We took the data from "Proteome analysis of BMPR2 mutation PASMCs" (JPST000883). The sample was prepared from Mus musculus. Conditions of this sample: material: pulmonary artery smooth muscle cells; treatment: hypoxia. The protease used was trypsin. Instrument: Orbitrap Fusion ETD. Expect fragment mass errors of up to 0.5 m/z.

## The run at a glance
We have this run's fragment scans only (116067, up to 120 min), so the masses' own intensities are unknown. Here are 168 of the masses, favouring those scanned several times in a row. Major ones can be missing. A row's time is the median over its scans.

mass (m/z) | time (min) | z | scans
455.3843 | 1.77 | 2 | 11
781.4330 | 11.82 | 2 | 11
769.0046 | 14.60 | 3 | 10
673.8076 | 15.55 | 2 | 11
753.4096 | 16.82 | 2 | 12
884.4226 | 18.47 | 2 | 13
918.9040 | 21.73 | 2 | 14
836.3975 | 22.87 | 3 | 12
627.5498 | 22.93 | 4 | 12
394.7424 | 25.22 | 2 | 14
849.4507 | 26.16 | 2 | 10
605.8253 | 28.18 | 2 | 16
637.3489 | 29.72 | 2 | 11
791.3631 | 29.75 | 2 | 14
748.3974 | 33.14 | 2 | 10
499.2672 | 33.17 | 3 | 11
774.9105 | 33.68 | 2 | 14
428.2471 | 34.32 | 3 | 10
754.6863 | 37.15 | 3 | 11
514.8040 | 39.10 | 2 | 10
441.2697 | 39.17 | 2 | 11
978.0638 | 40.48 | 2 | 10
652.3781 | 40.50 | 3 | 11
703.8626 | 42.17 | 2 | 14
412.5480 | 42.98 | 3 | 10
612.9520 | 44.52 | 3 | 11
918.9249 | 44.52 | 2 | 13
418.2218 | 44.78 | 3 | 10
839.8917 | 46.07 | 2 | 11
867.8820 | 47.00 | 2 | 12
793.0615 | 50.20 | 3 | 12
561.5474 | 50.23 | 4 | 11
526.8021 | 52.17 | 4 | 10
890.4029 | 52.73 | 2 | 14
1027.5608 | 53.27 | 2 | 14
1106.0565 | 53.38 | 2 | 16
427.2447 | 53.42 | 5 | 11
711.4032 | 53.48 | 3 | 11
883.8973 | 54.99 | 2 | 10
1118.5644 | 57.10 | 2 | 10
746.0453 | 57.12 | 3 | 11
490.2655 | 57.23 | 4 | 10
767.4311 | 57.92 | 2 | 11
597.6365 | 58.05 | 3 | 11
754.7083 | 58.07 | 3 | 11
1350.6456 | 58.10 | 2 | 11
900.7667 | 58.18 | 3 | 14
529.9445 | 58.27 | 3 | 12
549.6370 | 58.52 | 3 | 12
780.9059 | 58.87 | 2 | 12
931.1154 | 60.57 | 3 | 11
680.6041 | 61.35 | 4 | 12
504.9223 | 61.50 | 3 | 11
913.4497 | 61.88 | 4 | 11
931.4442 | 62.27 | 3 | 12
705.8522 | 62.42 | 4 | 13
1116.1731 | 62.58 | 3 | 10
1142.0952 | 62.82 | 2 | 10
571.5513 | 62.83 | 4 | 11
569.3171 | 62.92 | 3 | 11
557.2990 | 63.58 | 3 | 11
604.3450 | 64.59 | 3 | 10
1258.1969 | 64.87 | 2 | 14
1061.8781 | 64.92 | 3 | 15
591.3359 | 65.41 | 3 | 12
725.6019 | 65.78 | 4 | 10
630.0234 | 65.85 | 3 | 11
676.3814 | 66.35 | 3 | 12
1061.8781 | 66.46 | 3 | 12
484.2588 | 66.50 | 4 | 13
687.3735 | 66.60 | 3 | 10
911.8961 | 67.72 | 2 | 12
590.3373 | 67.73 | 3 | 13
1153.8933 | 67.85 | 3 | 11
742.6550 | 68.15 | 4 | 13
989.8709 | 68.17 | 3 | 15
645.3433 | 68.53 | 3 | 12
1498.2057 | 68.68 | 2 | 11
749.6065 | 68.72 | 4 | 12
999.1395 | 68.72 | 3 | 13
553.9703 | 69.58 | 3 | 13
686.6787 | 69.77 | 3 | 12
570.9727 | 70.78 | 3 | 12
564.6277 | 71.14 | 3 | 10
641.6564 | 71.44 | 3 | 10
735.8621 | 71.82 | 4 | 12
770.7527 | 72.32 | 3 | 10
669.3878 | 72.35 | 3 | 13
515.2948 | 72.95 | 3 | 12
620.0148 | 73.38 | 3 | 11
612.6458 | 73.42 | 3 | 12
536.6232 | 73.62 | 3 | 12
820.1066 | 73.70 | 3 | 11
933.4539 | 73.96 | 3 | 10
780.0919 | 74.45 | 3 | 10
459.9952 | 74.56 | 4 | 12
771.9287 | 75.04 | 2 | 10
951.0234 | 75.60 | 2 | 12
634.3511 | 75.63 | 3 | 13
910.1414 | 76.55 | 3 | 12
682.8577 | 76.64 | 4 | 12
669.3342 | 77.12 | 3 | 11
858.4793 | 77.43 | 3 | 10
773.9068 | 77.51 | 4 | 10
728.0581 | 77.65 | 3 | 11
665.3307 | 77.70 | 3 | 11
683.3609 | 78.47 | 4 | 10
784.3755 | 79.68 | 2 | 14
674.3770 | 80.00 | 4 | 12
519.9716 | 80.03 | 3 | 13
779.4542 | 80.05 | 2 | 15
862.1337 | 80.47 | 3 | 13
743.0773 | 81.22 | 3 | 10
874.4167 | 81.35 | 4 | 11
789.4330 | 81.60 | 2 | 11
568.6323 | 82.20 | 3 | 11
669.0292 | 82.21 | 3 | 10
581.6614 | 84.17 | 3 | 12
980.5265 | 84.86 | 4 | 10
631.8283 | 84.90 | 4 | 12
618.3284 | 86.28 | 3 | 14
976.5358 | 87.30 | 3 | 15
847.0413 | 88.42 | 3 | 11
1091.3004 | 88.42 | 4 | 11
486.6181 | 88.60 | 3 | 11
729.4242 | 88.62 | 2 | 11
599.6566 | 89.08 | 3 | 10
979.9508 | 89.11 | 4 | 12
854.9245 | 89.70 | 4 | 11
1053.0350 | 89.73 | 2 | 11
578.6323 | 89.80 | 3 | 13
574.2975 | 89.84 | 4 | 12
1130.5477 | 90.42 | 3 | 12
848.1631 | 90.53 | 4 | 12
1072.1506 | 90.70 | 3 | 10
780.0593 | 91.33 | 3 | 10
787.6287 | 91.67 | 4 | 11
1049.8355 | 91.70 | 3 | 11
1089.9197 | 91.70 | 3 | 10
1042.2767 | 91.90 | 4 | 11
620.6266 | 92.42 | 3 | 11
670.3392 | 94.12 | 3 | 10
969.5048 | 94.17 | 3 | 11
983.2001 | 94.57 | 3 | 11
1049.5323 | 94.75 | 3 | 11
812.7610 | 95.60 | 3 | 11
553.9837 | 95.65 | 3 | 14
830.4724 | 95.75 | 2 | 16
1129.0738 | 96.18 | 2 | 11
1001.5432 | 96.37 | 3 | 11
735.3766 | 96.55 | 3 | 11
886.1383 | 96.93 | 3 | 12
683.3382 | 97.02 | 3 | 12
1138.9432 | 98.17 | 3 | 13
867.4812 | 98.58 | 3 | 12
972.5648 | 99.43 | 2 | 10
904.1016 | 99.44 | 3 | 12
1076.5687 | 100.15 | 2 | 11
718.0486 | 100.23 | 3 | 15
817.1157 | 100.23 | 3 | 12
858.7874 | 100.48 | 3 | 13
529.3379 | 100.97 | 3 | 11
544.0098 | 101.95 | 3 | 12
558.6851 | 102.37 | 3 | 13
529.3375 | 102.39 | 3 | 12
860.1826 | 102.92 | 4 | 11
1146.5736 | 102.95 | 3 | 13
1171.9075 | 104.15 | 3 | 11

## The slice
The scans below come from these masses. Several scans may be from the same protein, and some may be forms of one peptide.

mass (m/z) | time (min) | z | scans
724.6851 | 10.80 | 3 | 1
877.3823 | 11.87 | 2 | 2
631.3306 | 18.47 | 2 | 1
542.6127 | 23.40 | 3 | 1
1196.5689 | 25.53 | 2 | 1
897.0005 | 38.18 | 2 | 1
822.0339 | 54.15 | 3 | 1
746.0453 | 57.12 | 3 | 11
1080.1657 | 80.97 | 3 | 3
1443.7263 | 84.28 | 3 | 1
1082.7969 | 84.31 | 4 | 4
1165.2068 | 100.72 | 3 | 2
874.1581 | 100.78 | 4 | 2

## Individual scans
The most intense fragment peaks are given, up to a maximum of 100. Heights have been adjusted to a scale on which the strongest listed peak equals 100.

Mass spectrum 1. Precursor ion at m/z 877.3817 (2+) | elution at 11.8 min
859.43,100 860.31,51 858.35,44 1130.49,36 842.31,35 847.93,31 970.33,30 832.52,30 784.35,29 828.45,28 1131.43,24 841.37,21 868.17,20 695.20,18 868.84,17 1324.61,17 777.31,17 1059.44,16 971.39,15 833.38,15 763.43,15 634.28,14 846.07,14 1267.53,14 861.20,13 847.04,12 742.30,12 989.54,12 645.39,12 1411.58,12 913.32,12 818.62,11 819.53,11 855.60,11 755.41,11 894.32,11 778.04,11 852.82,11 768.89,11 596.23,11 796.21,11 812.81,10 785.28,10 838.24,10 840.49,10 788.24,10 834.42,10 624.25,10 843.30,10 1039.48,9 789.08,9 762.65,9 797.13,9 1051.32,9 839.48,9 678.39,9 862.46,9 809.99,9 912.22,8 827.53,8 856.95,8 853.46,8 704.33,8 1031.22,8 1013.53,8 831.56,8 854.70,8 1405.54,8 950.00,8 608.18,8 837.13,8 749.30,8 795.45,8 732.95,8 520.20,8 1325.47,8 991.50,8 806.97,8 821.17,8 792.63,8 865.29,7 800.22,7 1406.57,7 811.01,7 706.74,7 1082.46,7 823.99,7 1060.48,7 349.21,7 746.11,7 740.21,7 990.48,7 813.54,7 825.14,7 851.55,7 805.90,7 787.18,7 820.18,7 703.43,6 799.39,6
Assignments: 349.21 is y3+ | 596.23 is a7+ | 608.18 is y6+ | 624.25 is b7+ | 634.28 is y12++ | 695.20 is y7+ | 777.31 is y16++ | 784.35 is b8+ | 785.28 is b8+ isotope | 841.37 is b9+ | 842.31 is y8+ | 843.30 is y8+ isotope | 894.32 is b10-H2O+ | 913.32 is y9+ | 970.33 is y10+ | 971.39 is y10+ isotope | 1059.44 is b11+ | 1060.48 is b11+ isotope | 1130.49 is y11+ | 1131.43 is y11+ isotope | 1267.53 is y12+ | 1324.61 is y13+ | 1325.47 is y13+ isotope | 1405.54 is b15+ | 1406.57 is b15+ isotope | 1411.58 is y14+
Peptide: VTAASGHC(+57.02)GAFSGSDSSR
Estimated probability: 99%

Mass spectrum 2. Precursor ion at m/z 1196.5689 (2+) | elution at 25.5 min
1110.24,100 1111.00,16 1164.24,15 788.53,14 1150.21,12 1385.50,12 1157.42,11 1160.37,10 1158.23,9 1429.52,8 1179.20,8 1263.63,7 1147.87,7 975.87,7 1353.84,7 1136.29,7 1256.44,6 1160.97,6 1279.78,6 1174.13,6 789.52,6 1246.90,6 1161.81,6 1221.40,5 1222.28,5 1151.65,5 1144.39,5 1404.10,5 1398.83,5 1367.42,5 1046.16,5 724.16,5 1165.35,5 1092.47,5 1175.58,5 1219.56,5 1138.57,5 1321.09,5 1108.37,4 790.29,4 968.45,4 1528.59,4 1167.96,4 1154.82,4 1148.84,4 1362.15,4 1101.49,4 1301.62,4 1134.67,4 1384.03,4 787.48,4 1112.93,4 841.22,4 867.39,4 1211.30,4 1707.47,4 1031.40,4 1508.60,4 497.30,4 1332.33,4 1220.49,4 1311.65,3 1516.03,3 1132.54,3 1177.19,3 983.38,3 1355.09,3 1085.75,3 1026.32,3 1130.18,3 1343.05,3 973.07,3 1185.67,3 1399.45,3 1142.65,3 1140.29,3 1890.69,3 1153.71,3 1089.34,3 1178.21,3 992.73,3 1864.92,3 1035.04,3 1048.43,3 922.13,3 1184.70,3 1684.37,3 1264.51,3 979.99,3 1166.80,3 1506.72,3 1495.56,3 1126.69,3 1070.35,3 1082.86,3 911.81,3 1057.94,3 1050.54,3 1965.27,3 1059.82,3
Assignments: 1110.24 is y23++ | 1256.44 is b13+ | 1495.56 is y16+
Peptide: GDPGDQVKVEGSSTASSGSQLAEGK isolated at M+1
Estimated probability: 30%

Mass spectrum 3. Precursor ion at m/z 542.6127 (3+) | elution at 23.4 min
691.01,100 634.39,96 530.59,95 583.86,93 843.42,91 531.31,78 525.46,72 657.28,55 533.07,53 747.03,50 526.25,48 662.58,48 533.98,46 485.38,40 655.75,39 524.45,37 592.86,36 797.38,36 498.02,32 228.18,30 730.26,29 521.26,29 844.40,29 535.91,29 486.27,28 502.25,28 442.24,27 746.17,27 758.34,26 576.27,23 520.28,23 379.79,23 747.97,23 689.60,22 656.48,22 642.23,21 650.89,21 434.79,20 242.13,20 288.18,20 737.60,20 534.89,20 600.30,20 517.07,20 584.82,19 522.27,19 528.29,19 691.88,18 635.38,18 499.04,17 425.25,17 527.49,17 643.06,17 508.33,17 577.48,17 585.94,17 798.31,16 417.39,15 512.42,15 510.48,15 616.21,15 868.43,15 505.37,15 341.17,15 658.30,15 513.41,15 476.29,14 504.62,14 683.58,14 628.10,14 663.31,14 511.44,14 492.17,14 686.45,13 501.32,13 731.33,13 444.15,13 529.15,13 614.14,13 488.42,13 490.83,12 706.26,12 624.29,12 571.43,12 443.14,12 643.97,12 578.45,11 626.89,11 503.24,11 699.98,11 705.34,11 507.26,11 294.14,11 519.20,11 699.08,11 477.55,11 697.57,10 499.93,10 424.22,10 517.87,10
Assignments: 228.18 is b2+ | 341.17 is b3+ | 379.79 is y8++ | 434.79 is b9++ or y10-H2O++ | 442.24 is b4+ | 485.38 is b10++ | 592.86 is y13++ | 600.30 is y6+ | 657.28 is y7+ | 658.30 is y7+ isotope | 663.31 is b14++ | 699.98 is y15++ | 758.34 is y8+ | 797.38 is b8+ | 798.31 is b8+ isotope | 868.43 is b9+
Peptide: LNITPNSGATGNNAGPK
Estimated probability: 99%

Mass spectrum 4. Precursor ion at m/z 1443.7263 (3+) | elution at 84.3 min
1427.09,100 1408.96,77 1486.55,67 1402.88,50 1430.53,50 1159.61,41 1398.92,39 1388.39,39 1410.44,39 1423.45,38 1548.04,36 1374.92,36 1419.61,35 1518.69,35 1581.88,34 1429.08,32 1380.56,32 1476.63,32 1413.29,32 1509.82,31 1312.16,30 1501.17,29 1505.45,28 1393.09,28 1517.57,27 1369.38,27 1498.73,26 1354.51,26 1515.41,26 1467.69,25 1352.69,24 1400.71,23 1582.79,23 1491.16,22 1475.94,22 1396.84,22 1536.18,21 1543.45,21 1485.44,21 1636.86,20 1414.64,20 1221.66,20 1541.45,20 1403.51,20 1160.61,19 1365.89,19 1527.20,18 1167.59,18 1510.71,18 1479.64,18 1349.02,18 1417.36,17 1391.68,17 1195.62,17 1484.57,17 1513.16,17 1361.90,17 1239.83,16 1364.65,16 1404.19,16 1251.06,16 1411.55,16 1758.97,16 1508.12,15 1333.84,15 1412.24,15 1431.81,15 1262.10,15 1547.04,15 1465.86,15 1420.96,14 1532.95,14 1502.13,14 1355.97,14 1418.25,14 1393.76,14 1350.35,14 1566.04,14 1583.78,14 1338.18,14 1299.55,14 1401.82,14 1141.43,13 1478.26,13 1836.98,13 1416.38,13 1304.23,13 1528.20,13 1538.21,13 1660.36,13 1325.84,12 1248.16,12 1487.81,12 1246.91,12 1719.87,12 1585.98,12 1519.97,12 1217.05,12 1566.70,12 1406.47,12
Assignments: no assignments
Peptide: no peptide assigned

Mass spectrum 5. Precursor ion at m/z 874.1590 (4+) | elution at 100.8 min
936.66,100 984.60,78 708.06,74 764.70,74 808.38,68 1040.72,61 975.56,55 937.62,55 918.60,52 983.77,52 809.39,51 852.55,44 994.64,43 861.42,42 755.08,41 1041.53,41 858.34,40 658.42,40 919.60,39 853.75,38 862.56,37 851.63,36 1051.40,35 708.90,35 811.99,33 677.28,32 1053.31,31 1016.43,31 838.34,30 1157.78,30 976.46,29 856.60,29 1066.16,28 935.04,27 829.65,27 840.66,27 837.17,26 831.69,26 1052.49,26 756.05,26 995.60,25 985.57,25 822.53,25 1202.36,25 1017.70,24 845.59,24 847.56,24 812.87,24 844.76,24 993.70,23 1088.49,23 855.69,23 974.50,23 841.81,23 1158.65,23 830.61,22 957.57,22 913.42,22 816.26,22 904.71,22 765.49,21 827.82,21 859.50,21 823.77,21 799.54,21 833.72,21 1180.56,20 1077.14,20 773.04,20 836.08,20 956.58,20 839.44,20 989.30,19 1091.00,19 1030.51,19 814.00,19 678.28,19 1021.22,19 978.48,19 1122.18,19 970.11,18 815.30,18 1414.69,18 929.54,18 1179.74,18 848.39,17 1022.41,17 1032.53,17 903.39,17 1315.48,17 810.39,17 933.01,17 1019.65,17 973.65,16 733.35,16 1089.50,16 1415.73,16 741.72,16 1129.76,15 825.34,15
Assignments: 677.28 is y6+ | 808.38 is y7+ | 861.42 is y15++ | 918.60 is y16++ | 936.66 is b17++ | 983.77 is y17++ | 993.70 is b18++ | 994.64 is y8+ | 995.60 is y8+ isotope | 1016.43 is b9+ | 1040.72 is y18++ | 1051.40 is y9+ | 1052.49 is y9+ isotope | 1122.18 is b20++ | 1157.78 is b21++ | 1180.56 is y10+ | 1414.69 is b13+ | 1415.73 is b13+ isotope
Peptide: FALNNPEMVEGLVLMNVNPC(+57.02)AEGWMDWAASK
Estimated probability: 90%

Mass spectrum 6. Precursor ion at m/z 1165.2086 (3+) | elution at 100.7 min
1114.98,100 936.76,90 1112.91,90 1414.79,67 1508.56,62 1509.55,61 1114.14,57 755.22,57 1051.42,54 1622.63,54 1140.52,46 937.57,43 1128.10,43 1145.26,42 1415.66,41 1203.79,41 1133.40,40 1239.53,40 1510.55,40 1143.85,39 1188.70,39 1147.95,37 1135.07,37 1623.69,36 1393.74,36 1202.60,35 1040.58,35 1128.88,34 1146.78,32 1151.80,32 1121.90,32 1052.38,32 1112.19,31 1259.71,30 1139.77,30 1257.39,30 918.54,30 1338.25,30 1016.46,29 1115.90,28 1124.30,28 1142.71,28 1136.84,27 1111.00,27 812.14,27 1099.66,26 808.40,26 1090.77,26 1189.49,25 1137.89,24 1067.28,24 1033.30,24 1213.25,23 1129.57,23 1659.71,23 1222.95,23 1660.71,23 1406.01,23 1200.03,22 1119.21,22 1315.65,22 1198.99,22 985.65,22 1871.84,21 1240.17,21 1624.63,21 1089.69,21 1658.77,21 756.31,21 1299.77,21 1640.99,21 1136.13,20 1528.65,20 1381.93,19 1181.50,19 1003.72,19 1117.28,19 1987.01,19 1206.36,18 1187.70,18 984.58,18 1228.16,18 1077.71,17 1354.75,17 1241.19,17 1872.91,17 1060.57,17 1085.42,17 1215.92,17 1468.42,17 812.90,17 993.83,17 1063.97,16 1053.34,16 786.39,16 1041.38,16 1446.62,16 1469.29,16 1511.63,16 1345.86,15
The same neutral mass as scan 5, in a different charge state and at about the same time. Shared peaks include scan 5's b9+, b13+, b17++, b20++, y7+, y9+, y16++ and y18++.
Assignments: 786.39 is b7+ | 808.40 is y7+ | 918.54 is y16++ | 936.76 is b17++ | 1016.46 is b9+ | 1040.58 is y18++ | 1051.42 is y9+ | 1052.38 is y9+ isotope | 1121.90 is b20++ | 1146.78 is y20++ | 1202.60 is b11+ | 1213.25 is b22-H2O++ | 1239.53 is y22++ | 1315.65 is b12+ | 1354.75 is y24++ | 1414.79 is b13+ | 1415.66 is b13+ isotope | 1508.56 is y13+ | 1509.55 is y13+ isotope | 1622.63 is y14+ | 1623.69 is y14+ isotope | 1658.77 is b15+ | 1659.71 is b15+ isotope | 1871.84 is b17+ | 1872.91 is b17+ isotope
Peptide: FALNNPEMVEGLVLMNVNPC(+57.02)AEGWMDWAASK
Estimated probability: 90%

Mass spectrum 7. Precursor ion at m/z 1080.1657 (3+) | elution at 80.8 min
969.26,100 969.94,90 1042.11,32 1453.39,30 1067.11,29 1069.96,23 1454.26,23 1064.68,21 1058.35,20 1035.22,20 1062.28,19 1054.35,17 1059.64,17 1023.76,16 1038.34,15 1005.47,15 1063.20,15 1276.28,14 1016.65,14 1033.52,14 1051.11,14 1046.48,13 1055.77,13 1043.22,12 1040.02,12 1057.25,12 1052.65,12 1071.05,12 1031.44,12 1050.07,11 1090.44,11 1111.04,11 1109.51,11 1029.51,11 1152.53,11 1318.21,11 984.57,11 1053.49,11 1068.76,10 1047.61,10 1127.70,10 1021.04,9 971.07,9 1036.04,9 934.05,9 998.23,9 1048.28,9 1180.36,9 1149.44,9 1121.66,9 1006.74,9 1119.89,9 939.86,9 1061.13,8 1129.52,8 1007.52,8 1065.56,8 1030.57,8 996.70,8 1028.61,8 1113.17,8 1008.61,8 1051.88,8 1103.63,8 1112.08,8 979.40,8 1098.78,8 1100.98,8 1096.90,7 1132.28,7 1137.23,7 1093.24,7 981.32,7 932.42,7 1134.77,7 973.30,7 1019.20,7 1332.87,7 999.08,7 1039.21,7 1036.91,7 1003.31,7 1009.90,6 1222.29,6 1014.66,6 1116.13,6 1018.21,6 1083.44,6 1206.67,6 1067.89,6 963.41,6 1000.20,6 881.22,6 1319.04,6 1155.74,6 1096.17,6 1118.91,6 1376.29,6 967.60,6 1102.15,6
Assignments: 934.05 is y15++ | 963.41 is b9+ | 969.26 is y24+++ | 1149.44 is y9+ | 1276.28 is y20++ | 1376.29 is y22++ | 1453.39 is y24++
Peptide: YGIPGSIC(+57.02)DDYMVTLFC(+57.02)PVC(+57.02)SVC(+57.02)QLKR
Estimated probability: 90%

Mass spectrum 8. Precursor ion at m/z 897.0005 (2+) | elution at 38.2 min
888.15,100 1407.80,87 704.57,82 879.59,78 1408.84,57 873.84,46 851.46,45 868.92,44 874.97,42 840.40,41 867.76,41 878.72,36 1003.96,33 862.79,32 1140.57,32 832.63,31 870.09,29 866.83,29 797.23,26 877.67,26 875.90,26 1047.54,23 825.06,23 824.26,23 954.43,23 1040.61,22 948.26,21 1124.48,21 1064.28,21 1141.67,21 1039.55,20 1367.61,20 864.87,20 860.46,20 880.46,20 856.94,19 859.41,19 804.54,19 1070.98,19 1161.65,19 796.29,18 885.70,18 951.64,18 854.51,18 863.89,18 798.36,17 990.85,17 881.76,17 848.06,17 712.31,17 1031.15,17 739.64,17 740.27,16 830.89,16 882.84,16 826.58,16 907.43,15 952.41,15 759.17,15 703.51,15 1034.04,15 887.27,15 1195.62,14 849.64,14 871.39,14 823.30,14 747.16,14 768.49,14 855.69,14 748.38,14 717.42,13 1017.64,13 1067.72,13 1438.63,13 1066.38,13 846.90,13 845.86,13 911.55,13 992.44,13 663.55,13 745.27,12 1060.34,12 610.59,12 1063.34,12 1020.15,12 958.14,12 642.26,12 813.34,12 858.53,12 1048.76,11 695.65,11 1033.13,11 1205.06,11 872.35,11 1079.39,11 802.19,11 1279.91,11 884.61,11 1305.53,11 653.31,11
Assignments: 642.26 is y6+ | 653.31 is b7+ | 704.57 is y14++ | 832.63 is y17++ | 888.15 is precursor-H2O++ | 1039.55 is y10+ | 1140.57 is y11+ | 1141.67 is y11+ isotope | 1407.80 is y14+ | 1408.84 is y14+ isotope
Peptide: EANAPGLTSGPRPLALTK
Estimated probability: 99%

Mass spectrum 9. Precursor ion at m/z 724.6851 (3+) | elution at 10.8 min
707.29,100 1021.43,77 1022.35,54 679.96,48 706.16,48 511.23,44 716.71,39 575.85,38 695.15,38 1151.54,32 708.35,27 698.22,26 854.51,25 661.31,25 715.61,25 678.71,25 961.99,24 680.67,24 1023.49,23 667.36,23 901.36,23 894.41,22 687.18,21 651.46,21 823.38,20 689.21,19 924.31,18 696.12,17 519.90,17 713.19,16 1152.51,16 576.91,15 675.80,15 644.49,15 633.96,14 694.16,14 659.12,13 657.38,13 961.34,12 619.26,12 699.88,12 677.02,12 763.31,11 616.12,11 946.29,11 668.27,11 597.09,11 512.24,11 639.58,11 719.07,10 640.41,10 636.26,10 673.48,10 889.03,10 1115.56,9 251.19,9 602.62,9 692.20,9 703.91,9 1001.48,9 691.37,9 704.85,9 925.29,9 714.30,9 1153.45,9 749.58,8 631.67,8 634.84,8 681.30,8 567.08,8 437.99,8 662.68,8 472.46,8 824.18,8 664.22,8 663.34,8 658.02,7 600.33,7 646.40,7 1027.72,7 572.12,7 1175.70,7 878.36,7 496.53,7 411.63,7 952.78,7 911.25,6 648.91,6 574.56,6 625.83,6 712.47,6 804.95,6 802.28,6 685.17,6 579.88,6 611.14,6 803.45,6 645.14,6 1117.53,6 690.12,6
Assignments: 251.19 is b2+ | 511.23 is y8++ | 661.31 is b6-NH3+ | 675.80 is b12++ | 695.15 is y5+ | 696.12 is y5+ isotope | 823.38 is y6+ | 824.18 is y6+ isotope | 854.51 is y14++ | 894.41 is b8+ | 924.31 is y7+ | 925.29 is y7+ isotope | 961.34 is y16++ | 1021.43 is y8+ | 1022.35 is y8+ isotope | 1151.54 is b10+ | 1152.51 is b10+ isotope
Peptide: IHVDRGSEEKPTQENNYR
Estimated probability: 99%

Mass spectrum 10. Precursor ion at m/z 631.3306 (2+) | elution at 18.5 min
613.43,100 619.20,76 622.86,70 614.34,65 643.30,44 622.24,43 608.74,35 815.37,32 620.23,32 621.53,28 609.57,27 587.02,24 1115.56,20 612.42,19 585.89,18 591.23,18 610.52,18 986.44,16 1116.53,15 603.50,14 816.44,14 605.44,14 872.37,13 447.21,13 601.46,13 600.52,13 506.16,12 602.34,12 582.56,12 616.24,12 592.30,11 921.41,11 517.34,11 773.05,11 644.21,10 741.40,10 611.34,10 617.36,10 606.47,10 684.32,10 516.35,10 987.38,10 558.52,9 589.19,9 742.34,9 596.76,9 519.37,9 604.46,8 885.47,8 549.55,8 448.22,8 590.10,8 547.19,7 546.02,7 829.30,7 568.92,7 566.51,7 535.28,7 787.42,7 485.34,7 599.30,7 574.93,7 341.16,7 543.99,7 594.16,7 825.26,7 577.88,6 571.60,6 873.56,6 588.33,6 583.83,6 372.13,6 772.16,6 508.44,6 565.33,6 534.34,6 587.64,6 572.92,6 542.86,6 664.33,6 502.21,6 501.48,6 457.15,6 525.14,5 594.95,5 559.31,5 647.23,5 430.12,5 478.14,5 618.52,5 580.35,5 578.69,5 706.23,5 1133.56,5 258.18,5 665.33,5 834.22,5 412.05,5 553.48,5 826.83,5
Assignments: 258.18 is y2-H2O+ | 372.13 is y3-H2O+ | 430.12 is y4-NH3+ | 447.21 is y4+ | 478.14 is a4+ | 506.16 is b4+ | 591.23 is a5+ | 619.20 is b5+ | 620.23 is b5+ isotope | 622.24 is precursor-H2O++ | 643.30 is y6+ | 644.21 is y6+ isotope | 787.42 is a7+ | 815.37 is b7+ | 816.44 is b7+ isotope | 872.37 is b8+ | 873.56 is b8+ isotope | 885.47 is y8+ | 986.44 is b9+ | 987.38 is b9+ isotope | 1115.56 is b10+ | 1116.53 is b10+ isotope
Peptide: GYREIPVGNEK
Estimated probability: 99%

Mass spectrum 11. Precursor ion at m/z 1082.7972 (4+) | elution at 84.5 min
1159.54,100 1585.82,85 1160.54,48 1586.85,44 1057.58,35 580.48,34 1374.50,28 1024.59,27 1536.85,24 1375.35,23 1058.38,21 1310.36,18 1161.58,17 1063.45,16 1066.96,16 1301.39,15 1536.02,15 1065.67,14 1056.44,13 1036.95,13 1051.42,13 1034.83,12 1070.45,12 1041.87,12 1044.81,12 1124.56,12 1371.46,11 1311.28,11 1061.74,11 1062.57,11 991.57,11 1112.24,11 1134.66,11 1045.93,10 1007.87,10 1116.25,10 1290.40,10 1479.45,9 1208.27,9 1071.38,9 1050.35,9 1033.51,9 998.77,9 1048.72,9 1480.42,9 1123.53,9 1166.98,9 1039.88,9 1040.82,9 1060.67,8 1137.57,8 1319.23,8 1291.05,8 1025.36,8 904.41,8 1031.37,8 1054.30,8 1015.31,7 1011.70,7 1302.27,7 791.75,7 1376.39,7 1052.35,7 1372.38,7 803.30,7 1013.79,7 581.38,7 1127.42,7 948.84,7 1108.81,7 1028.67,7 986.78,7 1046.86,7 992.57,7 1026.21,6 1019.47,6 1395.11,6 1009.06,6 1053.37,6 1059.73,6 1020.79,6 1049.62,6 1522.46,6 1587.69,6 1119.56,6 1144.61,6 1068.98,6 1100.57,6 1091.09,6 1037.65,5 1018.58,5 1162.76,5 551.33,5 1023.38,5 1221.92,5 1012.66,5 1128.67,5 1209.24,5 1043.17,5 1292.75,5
Assignments: 580.48 is y11++ | 803.30 is y7+ | 904.41 is y8+ | 991.57 is y9+ | 992.57 is y9+ isotope | 1057.58 is b28+++ | 1065.67 is y29+++ | 1116.25 is b20++ | 1134.66 is b10+ | 1159.54 is y11+ | 1160.54 is y11+ isotope | 1166.98 is b21++ | 1208.27 is b22-H2O++ | 1301.39 is b23-H2O++ or y24-H2O++ | 1310.36 is y24++ or b23++ | 1374.50 is b24++ | 1479.45 is b26++ | 1536.02 is b27++
Peptide: ILDDLSPHDQFDLISFSSEATTWKPLLVPASTENVNEAK
Estimated probability: 90%

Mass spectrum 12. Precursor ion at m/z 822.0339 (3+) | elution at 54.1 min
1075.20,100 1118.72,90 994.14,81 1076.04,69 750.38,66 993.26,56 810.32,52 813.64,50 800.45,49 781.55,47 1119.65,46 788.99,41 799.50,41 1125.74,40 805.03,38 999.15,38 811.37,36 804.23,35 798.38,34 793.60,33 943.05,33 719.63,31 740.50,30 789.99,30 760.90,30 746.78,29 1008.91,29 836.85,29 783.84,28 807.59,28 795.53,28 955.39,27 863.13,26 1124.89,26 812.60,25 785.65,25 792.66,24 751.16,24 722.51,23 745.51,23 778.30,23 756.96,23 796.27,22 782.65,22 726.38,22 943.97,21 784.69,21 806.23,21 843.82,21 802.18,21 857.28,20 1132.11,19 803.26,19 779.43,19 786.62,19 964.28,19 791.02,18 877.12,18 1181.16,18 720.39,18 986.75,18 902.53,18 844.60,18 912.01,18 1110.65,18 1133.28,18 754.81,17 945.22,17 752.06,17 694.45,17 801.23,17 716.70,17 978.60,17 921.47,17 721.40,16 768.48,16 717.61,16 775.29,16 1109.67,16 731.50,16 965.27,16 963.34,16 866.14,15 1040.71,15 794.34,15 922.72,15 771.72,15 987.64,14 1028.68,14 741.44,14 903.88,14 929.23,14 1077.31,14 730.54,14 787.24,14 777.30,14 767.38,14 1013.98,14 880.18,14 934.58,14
Assignments: 740.50 is b6+ | 741.44 is b6+ isotope | 781.55 is y14++ | 863.13 is y15++ | 943.05 is y16++ | 1075.20 is y18++ | 1118.72 is y19++
Peptide: NNSYTC(+57.02)YTAAIC(+57.02)GMPVHTTFR
Estimated probability: 90%

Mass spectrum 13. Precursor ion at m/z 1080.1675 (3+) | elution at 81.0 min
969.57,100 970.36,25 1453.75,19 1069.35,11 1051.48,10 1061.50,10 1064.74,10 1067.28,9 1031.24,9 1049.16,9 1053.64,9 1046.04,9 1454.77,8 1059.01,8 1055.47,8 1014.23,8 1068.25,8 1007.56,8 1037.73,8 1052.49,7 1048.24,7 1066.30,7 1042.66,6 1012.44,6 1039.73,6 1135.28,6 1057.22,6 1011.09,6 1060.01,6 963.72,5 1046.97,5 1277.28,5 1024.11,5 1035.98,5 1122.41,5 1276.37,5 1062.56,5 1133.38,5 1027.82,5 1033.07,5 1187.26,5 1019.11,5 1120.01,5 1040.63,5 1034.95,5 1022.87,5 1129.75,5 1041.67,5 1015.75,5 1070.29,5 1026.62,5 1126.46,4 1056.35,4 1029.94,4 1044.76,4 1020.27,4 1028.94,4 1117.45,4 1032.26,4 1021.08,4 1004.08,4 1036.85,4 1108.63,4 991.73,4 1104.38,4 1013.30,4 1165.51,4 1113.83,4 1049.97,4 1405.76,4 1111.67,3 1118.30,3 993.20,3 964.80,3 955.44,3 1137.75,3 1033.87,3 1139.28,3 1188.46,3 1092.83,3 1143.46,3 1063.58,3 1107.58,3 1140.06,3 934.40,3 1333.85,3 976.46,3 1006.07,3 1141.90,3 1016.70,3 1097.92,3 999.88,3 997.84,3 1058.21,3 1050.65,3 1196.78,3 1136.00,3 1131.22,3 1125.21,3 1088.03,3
Assignments: 969.57 is y24+++
Peptide: YGIPGSIC(+57.02)DDYMVTLFC(+57.02)PVC(+57.02)SVC(+57.02)QLKR
Estimated probability: 60%

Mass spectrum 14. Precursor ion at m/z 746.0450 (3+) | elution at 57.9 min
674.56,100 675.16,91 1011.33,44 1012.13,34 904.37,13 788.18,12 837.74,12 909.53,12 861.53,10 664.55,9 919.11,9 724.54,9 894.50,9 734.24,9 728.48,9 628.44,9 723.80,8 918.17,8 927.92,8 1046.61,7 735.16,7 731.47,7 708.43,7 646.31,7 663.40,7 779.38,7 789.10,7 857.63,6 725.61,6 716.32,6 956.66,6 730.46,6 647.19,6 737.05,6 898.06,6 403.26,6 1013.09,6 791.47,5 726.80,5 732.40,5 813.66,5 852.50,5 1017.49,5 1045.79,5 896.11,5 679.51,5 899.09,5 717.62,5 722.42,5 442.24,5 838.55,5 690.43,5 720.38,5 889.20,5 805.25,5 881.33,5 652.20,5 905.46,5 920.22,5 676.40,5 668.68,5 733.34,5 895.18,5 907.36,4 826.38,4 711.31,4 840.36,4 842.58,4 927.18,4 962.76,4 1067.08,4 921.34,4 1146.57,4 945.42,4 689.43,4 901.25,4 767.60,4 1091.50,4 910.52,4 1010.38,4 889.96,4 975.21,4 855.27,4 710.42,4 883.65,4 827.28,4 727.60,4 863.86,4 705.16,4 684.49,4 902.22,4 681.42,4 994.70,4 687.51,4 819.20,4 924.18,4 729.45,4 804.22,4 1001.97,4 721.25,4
Assignments: 674.56 is y6+ | 724.54 is b13++
Peptide: YC(+57.02)PTSLVLAISELDDNQIGK
Estimated probability: 55%

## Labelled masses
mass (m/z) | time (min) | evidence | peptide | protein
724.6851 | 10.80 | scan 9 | IHVDRGSEEKPTQENNYR | Slc20a2
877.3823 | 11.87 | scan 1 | VTAASGHC(+57.02)GAFSGSDSSR | FAM120A
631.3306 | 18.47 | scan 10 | GYREIPVGNEK | Ctsk
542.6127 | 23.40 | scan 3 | LNITPNSGATGNNAGPK | Ndrg1
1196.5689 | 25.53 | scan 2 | GDPGDQVKVEGSSTASSGSQLAEGK isolated at M+1 (only a guess) | FAM120A, if the peptide is right
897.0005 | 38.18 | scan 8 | EANAPGLTSGPRPLALTK | Sumf1
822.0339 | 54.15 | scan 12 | NNSYTC(+57.02)YTAAIC(+57.02)GMPVHTTFR | Slc20a2
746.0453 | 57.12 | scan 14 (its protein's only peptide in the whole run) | YC(+57.02)PTSLVLAISELDDNQIGK (uncertain) | Ccdc162, if the peptide is right (rests on one peptide)
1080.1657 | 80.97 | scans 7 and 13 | YGIPGSIC(+57.02)DDYMVTLFC(+57.02)PVC(+57.02)SVC(+57.02)QLKR | Plac8
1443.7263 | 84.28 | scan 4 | unknown | -
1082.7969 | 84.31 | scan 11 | ILDDLSPHDQFDLISFSSEATTWKPLLVPASTENVNEAK | ITIH4 of Bos taurus, a contaminant
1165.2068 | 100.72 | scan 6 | FALNNPEMVEGLVLMNVNPC(+57.02)AEGWMDWAASK | Ndrg1
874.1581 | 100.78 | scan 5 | FALNNPEMVEGLVLMNVNPC(+57.02)AEGWMDWAASK | Ndrg1

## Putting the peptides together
- Scans 3, 5 and 6: 2 peptides of Protein NDRG1 (Ndrg1, Q62433). These scans cover residues 149-179 and 372-388 of its 394 residues.
- Scans 9 and 12: 2 peptides of Sodium-dependent phosphate transporter 2 (Slc20a2, Q80UP8). These scans cover residues 361-378 and 383-403 of its 656 residues.